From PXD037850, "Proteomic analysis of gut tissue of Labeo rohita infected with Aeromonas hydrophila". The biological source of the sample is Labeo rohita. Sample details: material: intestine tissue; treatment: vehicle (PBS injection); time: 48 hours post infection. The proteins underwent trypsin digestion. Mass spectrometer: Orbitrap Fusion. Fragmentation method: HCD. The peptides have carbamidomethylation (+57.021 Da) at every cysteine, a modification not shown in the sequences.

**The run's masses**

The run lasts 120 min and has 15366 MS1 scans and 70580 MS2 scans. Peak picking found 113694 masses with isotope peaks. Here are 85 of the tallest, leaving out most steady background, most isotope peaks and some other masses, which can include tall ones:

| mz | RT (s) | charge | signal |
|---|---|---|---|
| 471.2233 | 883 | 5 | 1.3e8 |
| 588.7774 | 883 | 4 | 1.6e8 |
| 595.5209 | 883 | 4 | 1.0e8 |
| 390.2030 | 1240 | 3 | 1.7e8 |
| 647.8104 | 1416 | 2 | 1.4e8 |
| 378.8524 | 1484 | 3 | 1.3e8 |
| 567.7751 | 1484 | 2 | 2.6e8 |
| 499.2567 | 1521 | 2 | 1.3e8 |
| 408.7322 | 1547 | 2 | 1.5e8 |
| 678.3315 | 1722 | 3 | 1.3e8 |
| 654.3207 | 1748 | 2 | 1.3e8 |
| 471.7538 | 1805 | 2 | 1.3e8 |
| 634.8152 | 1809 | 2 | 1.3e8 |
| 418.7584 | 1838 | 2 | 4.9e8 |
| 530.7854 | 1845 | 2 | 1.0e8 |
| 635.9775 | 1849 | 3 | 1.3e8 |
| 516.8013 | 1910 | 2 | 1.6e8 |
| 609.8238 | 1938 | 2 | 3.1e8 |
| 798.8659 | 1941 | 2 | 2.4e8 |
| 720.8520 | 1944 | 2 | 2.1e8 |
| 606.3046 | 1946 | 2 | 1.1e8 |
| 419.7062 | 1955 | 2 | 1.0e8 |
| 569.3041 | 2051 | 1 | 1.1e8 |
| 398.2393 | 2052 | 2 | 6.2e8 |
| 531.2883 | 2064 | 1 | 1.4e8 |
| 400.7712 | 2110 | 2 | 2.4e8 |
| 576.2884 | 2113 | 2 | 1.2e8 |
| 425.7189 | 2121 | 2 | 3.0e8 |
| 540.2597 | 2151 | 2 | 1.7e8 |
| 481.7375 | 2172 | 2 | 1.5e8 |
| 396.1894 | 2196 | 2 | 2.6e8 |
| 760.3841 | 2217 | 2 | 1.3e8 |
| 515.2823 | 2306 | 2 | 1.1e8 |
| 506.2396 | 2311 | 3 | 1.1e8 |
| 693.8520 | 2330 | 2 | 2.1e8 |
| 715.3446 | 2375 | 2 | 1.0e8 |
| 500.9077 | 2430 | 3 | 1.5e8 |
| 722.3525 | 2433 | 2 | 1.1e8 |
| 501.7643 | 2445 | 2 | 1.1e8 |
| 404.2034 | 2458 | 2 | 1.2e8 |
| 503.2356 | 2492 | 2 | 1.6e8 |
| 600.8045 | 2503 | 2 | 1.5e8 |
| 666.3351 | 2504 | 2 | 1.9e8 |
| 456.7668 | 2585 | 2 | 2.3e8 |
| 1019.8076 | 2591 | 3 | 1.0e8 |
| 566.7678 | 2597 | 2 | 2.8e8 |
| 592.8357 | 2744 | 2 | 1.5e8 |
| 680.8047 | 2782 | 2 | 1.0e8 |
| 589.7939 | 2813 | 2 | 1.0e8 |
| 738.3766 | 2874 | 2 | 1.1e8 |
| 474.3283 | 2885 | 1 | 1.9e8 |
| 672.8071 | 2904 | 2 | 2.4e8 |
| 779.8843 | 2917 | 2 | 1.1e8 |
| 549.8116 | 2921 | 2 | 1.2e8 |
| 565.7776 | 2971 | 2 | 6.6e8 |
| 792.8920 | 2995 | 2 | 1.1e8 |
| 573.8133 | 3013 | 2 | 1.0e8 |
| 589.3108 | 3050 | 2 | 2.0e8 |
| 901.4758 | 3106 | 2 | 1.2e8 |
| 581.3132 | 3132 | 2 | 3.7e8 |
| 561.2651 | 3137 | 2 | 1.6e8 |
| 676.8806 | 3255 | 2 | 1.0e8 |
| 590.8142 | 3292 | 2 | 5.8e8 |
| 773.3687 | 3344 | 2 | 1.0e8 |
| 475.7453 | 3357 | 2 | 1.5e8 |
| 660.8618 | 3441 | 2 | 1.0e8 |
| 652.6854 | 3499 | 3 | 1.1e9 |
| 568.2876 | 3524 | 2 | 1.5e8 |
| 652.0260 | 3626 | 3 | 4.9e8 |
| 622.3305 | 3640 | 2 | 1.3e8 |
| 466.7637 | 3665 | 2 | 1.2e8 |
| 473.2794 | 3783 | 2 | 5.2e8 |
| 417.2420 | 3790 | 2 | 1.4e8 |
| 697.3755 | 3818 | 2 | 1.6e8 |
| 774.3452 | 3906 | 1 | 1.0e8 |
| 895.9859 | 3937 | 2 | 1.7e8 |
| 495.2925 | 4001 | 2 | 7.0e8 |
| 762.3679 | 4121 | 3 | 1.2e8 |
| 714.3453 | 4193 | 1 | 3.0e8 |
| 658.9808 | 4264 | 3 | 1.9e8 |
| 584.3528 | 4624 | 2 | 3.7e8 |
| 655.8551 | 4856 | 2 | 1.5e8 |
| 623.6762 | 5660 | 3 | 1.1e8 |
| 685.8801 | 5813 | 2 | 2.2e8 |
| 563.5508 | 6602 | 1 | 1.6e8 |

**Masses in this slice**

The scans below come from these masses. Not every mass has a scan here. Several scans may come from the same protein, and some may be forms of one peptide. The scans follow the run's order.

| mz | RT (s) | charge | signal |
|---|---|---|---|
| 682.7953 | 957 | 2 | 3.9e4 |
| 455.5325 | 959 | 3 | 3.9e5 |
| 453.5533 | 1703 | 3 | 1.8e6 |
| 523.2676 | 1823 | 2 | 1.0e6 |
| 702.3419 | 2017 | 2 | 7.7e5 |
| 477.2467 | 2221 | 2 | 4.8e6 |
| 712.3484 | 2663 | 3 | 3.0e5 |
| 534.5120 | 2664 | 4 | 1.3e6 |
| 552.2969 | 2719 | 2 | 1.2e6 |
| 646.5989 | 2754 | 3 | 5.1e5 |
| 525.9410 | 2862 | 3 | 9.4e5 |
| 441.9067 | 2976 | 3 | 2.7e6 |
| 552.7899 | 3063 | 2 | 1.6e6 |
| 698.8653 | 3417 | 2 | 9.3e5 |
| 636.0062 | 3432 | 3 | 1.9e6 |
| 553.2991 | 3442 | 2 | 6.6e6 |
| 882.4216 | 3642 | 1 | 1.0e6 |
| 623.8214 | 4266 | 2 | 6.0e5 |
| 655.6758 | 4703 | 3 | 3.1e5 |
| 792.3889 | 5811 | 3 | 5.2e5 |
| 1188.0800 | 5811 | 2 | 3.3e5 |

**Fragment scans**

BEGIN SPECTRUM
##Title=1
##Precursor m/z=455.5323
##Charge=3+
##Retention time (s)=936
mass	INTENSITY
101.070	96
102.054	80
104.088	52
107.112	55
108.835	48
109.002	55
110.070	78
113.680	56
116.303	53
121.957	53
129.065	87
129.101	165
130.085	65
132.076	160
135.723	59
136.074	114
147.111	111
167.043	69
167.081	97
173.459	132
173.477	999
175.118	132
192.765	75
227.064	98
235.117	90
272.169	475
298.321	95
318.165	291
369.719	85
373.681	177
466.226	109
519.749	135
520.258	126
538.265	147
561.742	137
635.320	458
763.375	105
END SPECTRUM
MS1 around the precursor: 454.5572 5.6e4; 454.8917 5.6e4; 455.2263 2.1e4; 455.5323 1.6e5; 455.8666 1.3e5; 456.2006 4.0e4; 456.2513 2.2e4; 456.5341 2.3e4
Fragment annotation: 101.07 (imm(Q)); 102.05 (imm(E)); 110.07 (imm(H)); 175.12 (y1); 272.17 (y2); 318.17 (y5^2+); 373.68 (y6-NH3^2+); 520.26 (y4-H2O); 538.27 (y4); 561.74 (y9^2+); 635.32 (y5); 763.38 (y6)
Sequence: NQDEDQPHEPR
Match confidence: 99%
From: PDZ and LIM domain protein 3 (ROHU_021424, A0A498MUC4)

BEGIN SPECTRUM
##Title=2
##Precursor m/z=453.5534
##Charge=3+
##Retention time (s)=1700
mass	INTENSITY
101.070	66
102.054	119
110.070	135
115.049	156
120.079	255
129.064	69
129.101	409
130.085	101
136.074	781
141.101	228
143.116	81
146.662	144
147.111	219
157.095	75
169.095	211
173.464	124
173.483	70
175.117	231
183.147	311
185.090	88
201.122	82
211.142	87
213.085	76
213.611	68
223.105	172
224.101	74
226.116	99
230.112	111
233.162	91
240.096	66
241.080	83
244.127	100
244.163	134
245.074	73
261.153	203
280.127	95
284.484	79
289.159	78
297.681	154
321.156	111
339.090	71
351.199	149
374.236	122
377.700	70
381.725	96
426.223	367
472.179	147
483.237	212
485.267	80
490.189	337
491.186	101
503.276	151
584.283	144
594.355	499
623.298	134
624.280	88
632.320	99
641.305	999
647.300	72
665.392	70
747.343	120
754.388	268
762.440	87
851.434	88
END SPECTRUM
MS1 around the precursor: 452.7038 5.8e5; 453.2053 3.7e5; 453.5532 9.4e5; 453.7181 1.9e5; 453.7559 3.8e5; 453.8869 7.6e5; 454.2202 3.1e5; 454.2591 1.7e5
Fragment annotation: 101.07 (a1); 102.05 (imm(E)); 110.07 (imm(H)); 136.07 (imm(Y)); 157.10 (int(SP-CO)); 175.12 (y1); 183.15 (int(PI-CO)); 185.09 (int(SP)); 211.14 (int(PI)); 213.61 (y3^2+); 230.11 (a2); 240.10 (b2-H2O); 241.08 (b2-NH3); 289.16 (y2); 321.16 (y6^2+); 377.70 (y7^2+); 483.24 (y4); 490.19 (b4-H2O); 584.28 (y5); 623.30 (y6-H2O); 624.28 (y6-NH3); 641.31 (y6); 754.39 (y7); 851.43 (y8)
Sequence: QEYSPIGTGHNR
Match confidence: 99%
From: PDZ and LIM domain protein 3 (ROHU_021424, A0A498MUC4)

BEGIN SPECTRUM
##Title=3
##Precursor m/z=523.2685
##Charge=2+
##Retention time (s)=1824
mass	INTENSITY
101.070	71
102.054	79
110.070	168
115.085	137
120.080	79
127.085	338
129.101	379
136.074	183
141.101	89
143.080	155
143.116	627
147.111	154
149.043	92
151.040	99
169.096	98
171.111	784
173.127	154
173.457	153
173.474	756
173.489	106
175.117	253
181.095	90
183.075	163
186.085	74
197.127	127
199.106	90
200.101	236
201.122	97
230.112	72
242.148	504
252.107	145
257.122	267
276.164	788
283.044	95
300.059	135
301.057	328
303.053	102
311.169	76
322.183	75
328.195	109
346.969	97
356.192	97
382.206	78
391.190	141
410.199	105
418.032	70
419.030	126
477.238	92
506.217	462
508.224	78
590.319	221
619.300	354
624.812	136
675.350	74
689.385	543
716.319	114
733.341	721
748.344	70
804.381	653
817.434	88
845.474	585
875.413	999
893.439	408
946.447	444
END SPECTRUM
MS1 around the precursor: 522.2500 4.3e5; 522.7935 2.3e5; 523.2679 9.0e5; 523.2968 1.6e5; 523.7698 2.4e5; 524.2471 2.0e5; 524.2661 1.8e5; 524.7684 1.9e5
Fragment annotation: 115.09 (int(AA-CO)); 143.08 (int(AA)); 143.12 (a2); 171.11 (b2); 175.12 (y1); 186.09 (int(AN)); 242.15 (b3); 257.12 (int(AAN)); 276.16 (y2); 391.19 (y3); 410.20 (b5-NH3); 506.22 (y4); 619.30 (y5); 716.32 (y6-NH3); 733.34 (y6); 804.38 (y7); 875.41 (y8); 946.45 (y9)
Sequence: VAAANIDDTR
Match confidence: 99%
From: PDZ and LIM domain protein 3 (ROHU_021424, A0A498MUC4)

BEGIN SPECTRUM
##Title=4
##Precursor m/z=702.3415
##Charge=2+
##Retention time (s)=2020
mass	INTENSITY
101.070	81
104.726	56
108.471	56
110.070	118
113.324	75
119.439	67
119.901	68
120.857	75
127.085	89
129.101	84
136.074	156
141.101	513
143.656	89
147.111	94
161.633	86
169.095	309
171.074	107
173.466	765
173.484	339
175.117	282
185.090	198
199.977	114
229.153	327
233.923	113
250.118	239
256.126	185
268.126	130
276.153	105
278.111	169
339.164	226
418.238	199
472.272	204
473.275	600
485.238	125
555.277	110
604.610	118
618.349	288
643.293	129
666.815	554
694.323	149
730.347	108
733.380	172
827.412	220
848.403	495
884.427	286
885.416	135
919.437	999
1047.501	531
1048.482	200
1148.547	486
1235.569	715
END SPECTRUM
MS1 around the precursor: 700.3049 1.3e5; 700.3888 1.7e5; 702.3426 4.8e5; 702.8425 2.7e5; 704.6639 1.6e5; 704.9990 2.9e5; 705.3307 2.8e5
Fragment annotation: 101.07 (imm(Q)); 141.10 (a2); 169.10 (b2); 175.12 (y1); 185.09 (int(PS)); 256.13 (b3); 339.16 (b4-H2O); 418.24 (y4); 485.24 (b5); 618.35 (y6); 666.82 (y13^2+); 733.38 (y7); 848.40 (y8); 919.44 (y9); 1047.50 (y10); 1148.55 (y11); 1235.57 (y12)
Sequence: APSTQADDTVSGVR
Match confidence: 99%
From: Adenylate kinase 2, mitochondrial (AK2, A0A498LIT6)

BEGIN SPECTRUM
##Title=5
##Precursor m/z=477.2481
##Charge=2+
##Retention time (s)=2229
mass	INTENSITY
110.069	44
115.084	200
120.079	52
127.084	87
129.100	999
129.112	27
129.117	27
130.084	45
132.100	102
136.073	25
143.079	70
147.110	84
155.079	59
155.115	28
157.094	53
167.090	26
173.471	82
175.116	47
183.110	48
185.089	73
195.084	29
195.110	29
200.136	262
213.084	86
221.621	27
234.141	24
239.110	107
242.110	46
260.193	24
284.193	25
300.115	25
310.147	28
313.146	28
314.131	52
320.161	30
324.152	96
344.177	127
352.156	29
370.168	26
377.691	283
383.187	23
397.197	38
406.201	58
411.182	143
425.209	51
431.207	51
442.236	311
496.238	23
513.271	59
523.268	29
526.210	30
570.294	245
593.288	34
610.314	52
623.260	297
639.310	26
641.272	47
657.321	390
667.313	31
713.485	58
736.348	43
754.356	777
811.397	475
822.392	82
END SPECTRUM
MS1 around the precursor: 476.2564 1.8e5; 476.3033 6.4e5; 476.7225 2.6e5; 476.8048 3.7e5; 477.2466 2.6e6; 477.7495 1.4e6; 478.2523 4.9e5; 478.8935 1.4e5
Fragment annotation: 132.10 (y1); 183.11 (b2-NH3); 200.14 (b2); 300.12 (int(SPD)); 314.13 (int(PES)); 324.15 (int(PPE)); 344.18 (y3); 411.18 (int(PPES)); 431.21 (y4); 526.21 (int(PESPD)); 593.29 (b6-NH3); 610.31 (b6); 623.26 (int(PPESPD)); 736.35 (y7-H2O); 754.36 (y7); 822.39 (b8)
Sequence: AKPPESPDL
Match confidence: 40%
From: PDZ and LIM domain protein 3 (ROHU_021424, A0A498MUC4), if the peptide is right

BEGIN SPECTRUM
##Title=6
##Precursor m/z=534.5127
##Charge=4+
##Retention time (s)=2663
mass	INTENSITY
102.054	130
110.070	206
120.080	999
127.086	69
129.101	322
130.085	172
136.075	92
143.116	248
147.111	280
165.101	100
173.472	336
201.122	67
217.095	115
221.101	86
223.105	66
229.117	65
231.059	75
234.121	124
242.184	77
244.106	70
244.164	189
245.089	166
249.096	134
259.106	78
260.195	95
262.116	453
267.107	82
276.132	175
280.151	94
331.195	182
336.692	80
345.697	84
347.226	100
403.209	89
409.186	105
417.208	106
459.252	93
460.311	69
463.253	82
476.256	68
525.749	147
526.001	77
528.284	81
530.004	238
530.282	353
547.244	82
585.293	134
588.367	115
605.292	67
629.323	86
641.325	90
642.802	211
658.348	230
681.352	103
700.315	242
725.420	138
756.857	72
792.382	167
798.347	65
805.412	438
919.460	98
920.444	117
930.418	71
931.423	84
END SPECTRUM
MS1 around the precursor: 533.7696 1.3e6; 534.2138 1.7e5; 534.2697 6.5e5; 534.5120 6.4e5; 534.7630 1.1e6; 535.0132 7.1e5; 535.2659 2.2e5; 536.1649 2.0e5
Fragment annotation: 102.05 (a1); 110.07 (imm(H)); 129.10 (y1-H2O); 130.09 (y1-NH3); 147.11 (y1); 242.18 (y2-H2O); 249.10 (b2-H2O); 260.20 (y2); 267.11 (b2); 347.23 (y3); 417.21 (b7-H2O^2+); 460.31 (y4); 463.25 (y8^2+); 476.26 (b4-H2O); 530.00 (precursor-H2O^4+); 585.29 (y10^2+); 588.37 (y5); 642.80 (y11^2+); 700.32 (y12^2+); 725.42 (y6); 756.86 (y13^2+)
Sequence: EHKVELDDDEAEHQLSLK
Match confidence: 99%
From: Nucleophosmin (H4Q32_021174, A0ABQ8M4G9)

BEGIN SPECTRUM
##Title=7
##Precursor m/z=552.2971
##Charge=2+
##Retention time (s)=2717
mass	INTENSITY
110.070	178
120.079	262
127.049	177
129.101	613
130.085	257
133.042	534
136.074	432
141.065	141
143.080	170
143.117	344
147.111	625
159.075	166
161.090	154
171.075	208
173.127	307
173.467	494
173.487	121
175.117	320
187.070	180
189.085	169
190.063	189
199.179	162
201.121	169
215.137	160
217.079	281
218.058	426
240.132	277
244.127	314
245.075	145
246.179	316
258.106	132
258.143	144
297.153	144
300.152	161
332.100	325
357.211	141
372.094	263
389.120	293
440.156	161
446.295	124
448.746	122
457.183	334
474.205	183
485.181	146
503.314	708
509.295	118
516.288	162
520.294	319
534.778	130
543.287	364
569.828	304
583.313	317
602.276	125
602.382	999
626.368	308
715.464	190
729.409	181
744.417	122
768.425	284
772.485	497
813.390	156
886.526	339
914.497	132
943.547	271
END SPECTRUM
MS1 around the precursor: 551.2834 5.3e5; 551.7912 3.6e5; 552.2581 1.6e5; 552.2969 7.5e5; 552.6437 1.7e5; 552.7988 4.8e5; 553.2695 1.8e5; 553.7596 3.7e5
Fragment annotation: 129.10 (y1-H2O); 130.09 (y1-NH3); 133.04 (a1); 141.07 (int(GT-H2O)); 147.11 (y1); 159.08 (int(GT)); 173.13 (int(TV-CO)); 190.06 (a2); 201.12 (int(TV)); 218.06 (b2); 240.13 (int(VGT-H2O)); 246.18 (y2); 258.14 (int(VGT)); 332.10 (b3); 357.21 (int(VGTV)); 372.09 (b4-NH3); 389.12 (b4); 446.30 (y4); 485.18 (b5-NH3); 503.31 (y5); 543.29 (precursor-H2O^2+); 602.38 (y6); 715.46 (y7); 772.49 (y8); 886.53 (y9); 943.55 (y10)
Sequence: CGNGIVGTVVK
Match confidence: 99%
From: PDZ and LIM domain protein 3 (ROHU_021424, A0A498MUC4)

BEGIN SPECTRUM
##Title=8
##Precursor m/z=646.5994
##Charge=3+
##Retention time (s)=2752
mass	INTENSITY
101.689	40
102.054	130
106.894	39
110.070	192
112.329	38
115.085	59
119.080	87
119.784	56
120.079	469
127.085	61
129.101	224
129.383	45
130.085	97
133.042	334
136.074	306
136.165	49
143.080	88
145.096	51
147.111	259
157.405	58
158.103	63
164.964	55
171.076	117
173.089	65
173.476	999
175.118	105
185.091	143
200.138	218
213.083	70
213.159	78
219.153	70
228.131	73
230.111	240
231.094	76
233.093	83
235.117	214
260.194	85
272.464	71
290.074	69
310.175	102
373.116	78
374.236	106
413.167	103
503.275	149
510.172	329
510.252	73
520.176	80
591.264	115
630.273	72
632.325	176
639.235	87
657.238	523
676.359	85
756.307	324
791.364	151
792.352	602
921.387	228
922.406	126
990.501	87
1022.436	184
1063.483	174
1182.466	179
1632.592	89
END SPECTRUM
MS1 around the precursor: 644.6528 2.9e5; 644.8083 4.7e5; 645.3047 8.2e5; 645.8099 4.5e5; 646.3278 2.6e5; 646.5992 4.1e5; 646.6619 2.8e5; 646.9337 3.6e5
Fragment annotation: 102.05 (imm(E)); 110.07 (imm(H)); 120.08 (imm(F)); 129.10 (y1-H2O); 130.09 (y1-NH3); 133.04 (imm(C(cam))); 147.11 (y1); 185.09 (int(PD-CO)); 200.14 (int(NL-CO)); 213.08 (int(PD)); 228.13 (int(NL)); 231.09 (int(TE)); 235.12 (b2); 260.19 (y2); 373.12 (int(PDC)); 374.24 (y3); 503.28 (y4); 510.17 (b4); 632.33 (y5); 657.24 (b5); 756.31 (b6); 792.35 (y6); 921.39 (y7); 1022.44 (y8); 1182.47 (y9)
Sequence: HPDCFVCTECEENLK
Match confidence: 99%
From: PDZ and LIM domain protein 3 (ROHU_021424, A0A498MUC4)

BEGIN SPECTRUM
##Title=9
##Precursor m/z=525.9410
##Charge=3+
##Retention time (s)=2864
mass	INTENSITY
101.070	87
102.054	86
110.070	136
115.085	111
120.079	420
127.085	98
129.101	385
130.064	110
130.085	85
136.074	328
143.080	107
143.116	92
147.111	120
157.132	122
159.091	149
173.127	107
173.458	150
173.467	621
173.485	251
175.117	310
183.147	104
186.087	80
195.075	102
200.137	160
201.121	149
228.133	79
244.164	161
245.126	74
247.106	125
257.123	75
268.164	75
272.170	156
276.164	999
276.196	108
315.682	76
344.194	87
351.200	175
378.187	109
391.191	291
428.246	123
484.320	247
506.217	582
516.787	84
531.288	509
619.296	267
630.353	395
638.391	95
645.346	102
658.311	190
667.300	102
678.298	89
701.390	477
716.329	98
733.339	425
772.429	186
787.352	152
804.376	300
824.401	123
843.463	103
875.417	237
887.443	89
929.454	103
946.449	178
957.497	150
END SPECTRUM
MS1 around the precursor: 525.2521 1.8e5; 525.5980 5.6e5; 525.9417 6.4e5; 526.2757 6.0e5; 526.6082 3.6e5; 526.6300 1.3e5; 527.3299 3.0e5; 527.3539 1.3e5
Relative to scan 3, this peptide measures about 530.28 Da heavier. Recurring here: scan 3's y2, y3, y4, y5, y6, y7, y8 and y9. Moved by the same mass: scan 3's b2 to 701.39 (b7 here), b3 to 772.43 (b8 here).
Fragment annotation: 115.09 (int(AA-CO)); 120.08 (imm(F)); 143.08 (int(AA)); 175.12 (y1); 186.09 (int(AN)); 200.14 (b2); 228.13 (int(NI)); 245.13 (int(PF)); 257.12 (int(AAN)); 276.16 (y2); 315.68 (b6^2+); 344.19 (int(PFV)); 351.20 (b7^2+); 391.19 (y3); 506.22 (y4); 531.29 (b5); 619.30 (y5); 630.35 (b6); 701.39 (b7); 733.34 (y6); 772.43 (b8); 787.35 (y7-NH3); 804.38 (y7); 843.46 (b9); 875.42 (y8); 946.45 (y9); 957.50 (b10)
Sequence: KASPFVAAANIDDTR
Match confidence: 99%
From: PDZ and LIM domain protein 3 (ROHU_021424, A0A498MUC4)

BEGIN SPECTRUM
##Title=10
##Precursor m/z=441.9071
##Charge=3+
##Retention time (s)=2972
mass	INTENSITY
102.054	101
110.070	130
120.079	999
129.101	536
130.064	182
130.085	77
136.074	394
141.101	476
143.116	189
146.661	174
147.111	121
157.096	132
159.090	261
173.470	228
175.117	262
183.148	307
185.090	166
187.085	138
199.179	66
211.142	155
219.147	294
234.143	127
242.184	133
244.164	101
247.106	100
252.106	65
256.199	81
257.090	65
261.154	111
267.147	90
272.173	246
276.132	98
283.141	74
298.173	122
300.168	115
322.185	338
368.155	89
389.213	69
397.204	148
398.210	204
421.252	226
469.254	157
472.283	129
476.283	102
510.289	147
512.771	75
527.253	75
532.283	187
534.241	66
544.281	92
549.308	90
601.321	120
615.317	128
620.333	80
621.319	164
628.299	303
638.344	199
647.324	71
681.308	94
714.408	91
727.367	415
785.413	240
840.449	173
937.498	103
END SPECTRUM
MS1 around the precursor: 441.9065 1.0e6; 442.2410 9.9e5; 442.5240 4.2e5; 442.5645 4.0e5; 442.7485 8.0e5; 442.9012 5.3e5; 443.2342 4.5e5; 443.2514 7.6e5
Fragment annotation: 102.05 (imm(E)); 110.07 (imm(H)); 129.10 (y1-H2O); 130.09 (y1-NH3); 147.11 (y1); 159.09 (imm(W)); 261.15 (y2); 272.17 (a2); 298.17 (int(SPI)); 300.17 (b2); 368.16 (int(TEH)); 398.21 (y3); 469.25 (y8^2+); 512.77 (y9^2+); 527.25 (y4); 532.28 (b9^2+); 628.30 (y5); 727.37 (y6); 840.45 (y7); 937.50 (y8)
Sequence: LWSPIVTEHNK
Match confidence: 99%
From: PDZ and LIM domain protein 3 (ROHU_021424, A0A498MUC4)
Further peaks fit a co-eluting peptide: VFQLYSK [z=2] - 234.14 (y2); 397.20 (y3); 510.29 (y4); 638.34 (y5); 785.41 (y6)

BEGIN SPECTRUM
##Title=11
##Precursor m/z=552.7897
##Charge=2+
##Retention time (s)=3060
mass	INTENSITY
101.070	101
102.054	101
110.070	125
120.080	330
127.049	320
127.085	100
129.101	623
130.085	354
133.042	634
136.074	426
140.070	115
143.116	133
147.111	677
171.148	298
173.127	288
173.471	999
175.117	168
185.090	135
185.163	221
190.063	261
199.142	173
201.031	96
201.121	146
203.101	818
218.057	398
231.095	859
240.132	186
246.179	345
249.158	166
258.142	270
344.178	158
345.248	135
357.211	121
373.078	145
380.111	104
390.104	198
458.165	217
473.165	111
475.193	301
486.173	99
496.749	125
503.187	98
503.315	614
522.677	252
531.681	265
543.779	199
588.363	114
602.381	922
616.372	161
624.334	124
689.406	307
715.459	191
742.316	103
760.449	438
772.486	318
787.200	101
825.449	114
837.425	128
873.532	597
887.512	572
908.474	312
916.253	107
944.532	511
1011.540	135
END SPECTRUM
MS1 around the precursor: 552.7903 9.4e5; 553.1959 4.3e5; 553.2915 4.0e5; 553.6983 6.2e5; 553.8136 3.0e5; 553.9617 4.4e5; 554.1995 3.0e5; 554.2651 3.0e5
Against scan 7, the neutral mass is about 0.99 Da heavier. Shared peaks include that scan's b2, y1, y2, y5, y6, y7 and y8. Shifted by that mass: scan 7's b4 to 390.10, y9 to 887.51, y10 to 944.53.
Fragment annotation: 129.10 (y1-H2O); 130.09 (y1-NH3); 133.04 (a1); 147.11 (y1); 190.06 (a2); 218.06 (b2); 240.13 (int(VGT-H2O)); 246.18 (y2); 258.14 (int(VGT)); 345.25 (y3); 357.21 (int(VGTV)); 373.08 (b4-NH3); 390.10 (b4); 475.19 (a5); 503.19 (b5); 503.32 (y5); 543.78 (precursor-H2O^2+); 602.38 (y6); 715.46 (y7); 742.32 (b8-H2O); 772.49 (y8); 887.51 (y9); 944.53 (y10)
Sequence: CGN(deam)GIVGTVVK
Match confidence: 99%
From: PDZ and LIM domain protein 3 (ROHU_021424, A0A498MUC4)

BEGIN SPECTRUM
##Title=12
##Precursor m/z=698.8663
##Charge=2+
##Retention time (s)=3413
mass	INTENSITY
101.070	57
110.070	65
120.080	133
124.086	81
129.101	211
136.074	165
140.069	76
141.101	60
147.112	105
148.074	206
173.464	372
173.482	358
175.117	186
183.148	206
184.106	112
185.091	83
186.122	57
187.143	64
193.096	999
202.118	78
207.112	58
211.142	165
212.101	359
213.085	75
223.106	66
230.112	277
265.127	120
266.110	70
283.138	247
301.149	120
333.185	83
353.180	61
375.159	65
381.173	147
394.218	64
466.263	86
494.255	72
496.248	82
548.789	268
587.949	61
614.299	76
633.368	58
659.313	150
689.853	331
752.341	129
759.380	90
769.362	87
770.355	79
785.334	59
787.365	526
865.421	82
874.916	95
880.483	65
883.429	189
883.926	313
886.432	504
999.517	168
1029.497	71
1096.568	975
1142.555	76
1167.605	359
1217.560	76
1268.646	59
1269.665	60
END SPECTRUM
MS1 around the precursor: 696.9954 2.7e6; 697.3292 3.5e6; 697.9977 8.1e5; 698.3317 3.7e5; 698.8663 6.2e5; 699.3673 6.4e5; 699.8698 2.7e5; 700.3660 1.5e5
Fragment annotation: 101.07 (a1); 136.07 (imm(Y)); 175.12 (y1); 183.15 (int(PL-CO)); 202.12 (a2); 211.14 (int(PL)); 212.10 (b2-H2O); 213.09 (b2-NH3); 230.11 (b2); 283.14 (b3-H2O); 301.15 (b3); 333.19 (y3); 381.17 (b4-NH3); 494.26 (b5-NH3); 496.25 (y4); 548.79 (y9^2+); 659.31 (y5); 689.85 (precursor-H2O^2+); 769.36 (y6-H2O); 787.37 (y6); 886.43 (y7); 999.52 (y8); 1096.57 (y9); 1167.61 (y10); 1268.65 (y11)
Sequence: QTAPLVQYYSAR
Match confidence: 99%
From: Adenylate kinase 2, mitochondrial (AK2, A0A498LIT6)

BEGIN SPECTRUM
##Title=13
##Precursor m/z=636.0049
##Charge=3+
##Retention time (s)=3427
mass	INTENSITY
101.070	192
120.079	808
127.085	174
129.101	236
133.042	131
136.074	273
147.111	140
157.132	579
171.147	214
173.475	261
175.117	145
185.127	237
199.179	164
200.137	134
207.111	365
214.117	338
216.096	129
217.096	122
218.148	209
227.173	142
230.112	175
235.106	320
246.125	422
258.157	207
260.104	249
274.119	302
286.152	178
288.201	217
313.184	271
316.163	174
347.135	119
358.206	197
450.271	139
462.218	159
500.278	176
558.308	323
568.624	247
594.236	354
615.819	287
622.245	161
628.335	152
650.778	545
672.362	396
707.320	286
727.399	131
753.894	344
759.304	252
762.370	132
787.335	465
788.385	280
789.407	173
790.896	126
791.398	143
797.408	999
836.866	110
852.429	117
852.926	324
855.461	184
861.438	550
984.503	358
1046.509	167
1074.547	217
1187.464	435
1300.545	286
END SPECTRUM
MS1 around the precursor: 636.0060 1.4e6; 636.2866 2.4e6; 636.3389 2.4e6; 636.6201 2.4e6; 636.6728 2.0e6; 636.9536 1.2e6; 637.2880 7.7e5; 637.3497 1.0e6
Fragment annotation: 101.07 (imm(Q)); 136.07 (imm(Y)); 157.13 (a2); 175.12 (y1); 185.13 (b2); 258.16 (y2-H2O); 313.18 (b3); 358.21 (y3-NH3); 450.27 (y8^2+); 558.31 (y10^2+); 615.82 (y11^2+); 672.36 (y12^2+); 753.89 (y13^2+); 797.41 (y14^2+); 852.43 (y15-H2O^2+); 852.93 (y15-NH3^2+); 861.44 (y15^2+)
Sequence: ALQSYIDSEGTRPLVTR
Match confidence: 99%
From: PDZ and LIM domain protein 3 (ROHU_021424, A0A498MUC4)
Further peaks fit a co-eluting peptide: FSVCILGDQQHCDEAK [z=3] - 147.11 (y1); 218.15 (y2); 235.11 (b2); 462.22 (y4); 622.25 (y5); 759.30 (y6); 1187.46 (y10); 1300.55 (y11)

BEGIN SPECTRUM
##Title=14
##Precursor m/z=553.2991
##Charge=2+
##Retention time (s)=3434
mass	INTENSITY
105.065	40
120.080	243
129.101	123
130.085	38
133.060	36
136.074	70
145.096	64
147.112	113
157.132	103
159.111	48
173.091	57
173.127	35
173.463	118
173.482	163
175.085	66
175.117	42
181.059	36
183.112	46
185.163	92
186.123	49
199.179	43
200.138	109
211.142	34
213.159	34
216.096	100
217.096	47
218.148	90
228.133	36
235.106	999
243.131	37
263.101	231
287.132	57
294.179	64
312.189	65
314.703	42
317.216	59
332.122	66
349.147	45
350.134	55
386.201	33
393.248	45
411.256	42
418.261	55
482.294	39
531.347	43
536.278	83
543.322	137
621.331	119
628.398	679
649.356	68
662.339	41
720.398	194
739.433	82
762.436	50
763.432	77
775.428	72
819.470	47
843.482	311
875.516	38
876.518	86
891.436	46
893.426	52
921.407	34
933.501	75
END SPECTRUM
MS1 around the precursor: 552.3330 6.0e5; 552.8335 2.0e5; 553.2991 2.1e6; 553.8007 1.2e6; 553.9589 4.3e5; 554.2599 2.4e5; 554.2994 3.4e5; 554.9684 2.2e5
Fragment annotation: 120.08 (imm(F)); 129.10 (y1-H2O); 130.09 (y1-NH3); 147.11 (y1); 200.14 (y2-H2O); 211.14 (int(PL)); 216.10 (int(SQ)); 218.15 (y2); 235.11 (a2); 263.10 (b2); 294.18 (int(PLT-H2O)); 312.19 (int(PLT)); 314.70 (y6^2+); 317.22 (y3); 332.12 (b3-H2O); 350.13 (b3); 411.26 (int(PLTV)); 418.26 (y4); 482.29 (int(PLTVA)); 531.35 (y5); 628.40 (y6); 739.43 (y7-NH3); 843.48 (y8)
Sequence: DFSQPLTVAK
Match confidence: 99%
From: PDZ and LIM domain protein 3 (ROHU_021424, A0A498MUC4)

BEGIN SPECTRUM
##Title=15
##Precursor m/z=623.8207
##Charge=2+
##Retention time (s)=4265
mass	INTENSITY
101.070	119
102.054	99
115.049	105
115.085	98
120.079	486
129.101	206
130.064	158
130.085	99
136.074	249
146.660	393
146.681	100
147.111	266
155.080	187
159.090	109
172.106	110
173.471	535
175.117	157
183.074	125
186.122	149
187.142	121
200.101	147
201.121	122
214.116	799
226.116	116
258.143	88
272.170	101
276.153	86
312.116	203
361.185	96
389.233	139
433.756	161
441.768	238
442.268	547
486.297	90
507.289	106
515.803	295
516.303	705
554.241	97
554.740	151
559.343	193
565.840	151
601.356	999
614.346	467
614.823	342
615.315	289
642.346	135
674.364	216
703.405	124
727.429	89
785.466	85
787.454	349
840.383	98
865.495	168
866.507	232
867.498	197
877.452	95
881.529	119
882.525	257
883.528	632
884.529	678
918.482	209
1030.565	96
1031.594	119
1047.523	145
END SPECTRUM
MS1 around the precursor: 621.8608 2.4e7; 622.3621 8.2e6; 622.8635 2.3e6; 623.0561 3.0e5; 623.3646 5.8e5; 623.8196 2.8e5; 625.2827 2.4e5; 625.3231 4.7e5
Fragment annotation: 101.07 (a1); 102.05 (imm(E)); 129.10 (y1-H2O); 130.09 (y1-NH3); 147.11 (y1); 172.11 (a2); 183.07 (b2-NH3); 200.10 (b2); 258.14 (y2-H2O); 276.15 (y2); 312.12 (b3-NH3); 389.23 (y3); 559.34 (y5); 614.82 (precursor-H2O^2+); 615.32 (precursor-NH3^2+); 674.36 (y6); 787.45 (y7); 840.38 (b8-H2O); 918.48 (y8); 1047.52 (y9)
Sequence: QAEMLDGLLEK
Match confidence: 99%
From: Adenylate kinase 2, mitochondrial (AK2, A0A498LIT6)

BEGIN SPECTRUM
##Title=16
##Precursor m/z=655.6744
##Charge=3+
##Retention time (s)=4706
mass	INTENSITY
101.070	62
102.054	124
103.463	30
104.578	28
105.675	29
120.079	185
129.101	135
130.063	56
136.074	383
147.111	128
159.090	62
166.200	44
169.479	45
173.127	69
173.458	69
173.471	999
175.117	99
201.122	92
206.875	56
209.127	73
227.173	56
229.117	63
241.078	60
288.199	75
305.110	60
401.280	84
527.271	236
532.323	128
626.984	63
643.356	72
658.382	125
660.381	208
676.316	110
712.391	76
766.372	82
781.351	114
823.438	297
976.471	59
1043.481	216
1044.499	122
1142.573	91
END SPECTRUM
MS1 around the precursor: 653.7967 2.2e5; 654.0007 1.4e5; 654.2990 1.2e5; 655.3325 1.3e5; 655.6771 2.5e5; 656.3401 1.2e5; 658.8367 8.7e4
Fragment annotation: 101.07 (imm(Q)); 102.05 (imm(E)); 136.07 (imm(Y)); 175.12 (y1); 288.20 (y2); 401.28 (y3); 532.32 (y4); 643.36 (y5-NH3); 660.38 (y5); 712.39 (b6); 823.44 (y6); 1043.48 (b9); 1142.57 (b10)
Sequence: KLNNIEESDVYQMLLR
Match confidence: 99%
From: PDZ and LIM domain protein 3 (ROHU_021424, A0A498MUC4)

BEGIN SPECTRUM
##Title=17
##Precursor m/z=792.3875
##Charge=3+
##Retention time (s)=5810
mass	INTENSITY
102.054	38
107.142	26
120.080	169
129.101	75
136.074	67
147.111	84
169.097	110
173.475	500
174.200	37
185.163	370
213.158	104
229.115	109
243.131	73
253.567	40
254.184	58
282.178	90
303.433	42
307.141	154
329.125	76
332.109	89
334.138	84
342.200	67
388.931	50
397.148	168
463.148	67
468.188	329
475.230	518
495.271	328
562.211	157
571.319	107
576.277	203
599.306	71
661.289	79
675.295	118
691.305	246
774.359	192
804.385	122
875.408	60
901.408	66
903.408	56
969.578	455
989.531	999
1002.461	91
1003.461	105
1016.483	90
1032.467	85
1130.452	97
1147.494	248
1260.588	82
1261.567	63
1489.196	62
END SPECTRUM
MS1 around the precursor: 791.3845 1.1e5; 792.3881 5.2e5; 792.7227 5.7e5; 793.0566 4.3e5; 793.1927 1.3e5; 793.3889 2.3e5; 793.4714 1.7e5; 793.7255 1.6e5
Fragment annotation: 102.05 (imm(E)); 129.10 (y1-H2O); 147.11 (y1); 185.16 (a2); 213.16 (b2); 282.18 (b3-H2O); 307.14 (y2); 329.13 (int(PAC)); 342.20 (int(VEL)); 463.15 (int(SDEM)); 475.23 (y4); 576.28 (y5); 675.30 (b6); 691.31 (y6); 774.36 (b7); 804.39 (y7); 901.41 (y8-NH3); 1002.46 (b9); 1003.46 (b9 isotope); 1032.47 (y9); 1147.49 (y10); 1260.59 (y11)
Sequence: LVSDEMVVELIDNNLDTPACK
Match confidence: 99%
From: Adenylate kinase 2, mitochondrial (AK2, A0A498LIT6)

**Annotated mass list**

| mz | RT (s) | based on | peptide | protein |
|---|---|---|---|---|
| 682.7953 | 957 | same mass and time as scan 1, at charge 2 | NQDEDQPHEPR | PDZ and LIM domain protein 3 (A0A498MUC4) |
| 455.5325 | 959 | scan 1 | NQDEDQPHEPR | PDZ and LIM domain protein 3 (A0A498MUC4) |
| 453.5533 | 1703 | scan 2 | QEYSPIGTGHNR | PDZ and LIM domain protein 3 (A0A498MUC4) |
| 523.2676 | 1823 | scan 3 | VAAANIDDTR | PDZ and LIM domain protein 3 (A0A498MUC4) |
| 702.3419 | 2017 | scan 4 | APSTQADDTVSGVR | AK2 |
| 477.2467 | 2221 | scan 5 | AKPPESPDL (only a guess) | PDZ and LIM domain protein 3 (A0A498MUC4), if the peptide is right |
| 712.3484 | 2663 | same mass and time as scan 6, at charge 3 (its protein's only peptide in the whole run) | EHKVELDDDEAEHQLSLK | Nucleophosmin (A0ABQ8M4G9) (rests on one peptide) |
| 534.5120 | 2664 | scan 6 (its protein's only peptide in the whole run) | EHKVELDDDEAEHQLSLK | Nucleophosmin (A0ABQ8M4G9) (rests on one peptide) |
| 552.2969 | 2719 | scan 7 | CGNGIVGTVVK | PDZ and LIM domain protein 3 (A0A498MUC4) |
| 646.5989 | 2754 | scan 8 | HPDCFVCTECEENLK | PDZ and LIM domain protein 3 (A0A498MUC4) |
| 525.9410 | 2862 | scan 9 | KASPFVAAANIDDTR | PDZ and LIM domain protein 3 (A0A498MUC4) |
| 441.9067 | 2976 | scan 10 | LWSPIVTEHNK | PDZ and LIM domain protein 3 (A0A498MUC4) |
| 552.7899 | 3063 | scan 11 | CGN(deam)GIVGTVVK | PDZ and LIM domain protein 3 (A0A498MUC4) |
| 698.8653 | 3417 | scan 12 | QTAPLVQYYSAR | AK2 |
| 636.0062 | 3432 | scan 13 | ALQSYIDSEGTRPLVTR | PDZ and LIM domain protein 3 (A0A498MUC4) |
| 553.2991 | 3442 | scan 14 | DFSQPLTVAK | PDZ and LIM domain protein 3 (A0A498MUC4) |
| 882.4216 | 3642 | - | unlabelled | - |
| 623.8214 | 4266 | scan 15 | QAEMLDGLLEK | AK2 |
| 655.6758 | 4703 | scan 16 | KLNNIEESDVYQMLLR | PDZ and LIM domain protein 3 (A0A498MUC4) |
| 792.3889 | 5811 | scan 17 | LVSDEMVVELIDNNLDTPACK | AK2 |
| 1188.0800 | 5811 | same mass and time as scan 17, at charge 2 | LVSDEMVVELIDNNLDTPACK | AK2 |

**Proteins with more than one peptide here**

- Scans 1, 2, 3, 7, 8, 9, 10, 11, 13, 14 and 16: 10 peptides of PDZ and LIM domain protein 3 (ROHU_021424, A0A498MUC4). These scans cover residues 1118-1127, 1183-1193, 1206-1232, 1272-1298, 1305-1321, 1346-1356 and 1363-1377 of its 1406 residues. Scan 5 may belong here too.
- Scans 4, 12, 15 and 17: 4 peptides of Adenylate kinase 2, mitochondrial (AK2, A0A498LIT6). These scans cover residues 2-15, 75-95, 109-119 and 195-206 of its 241 residues.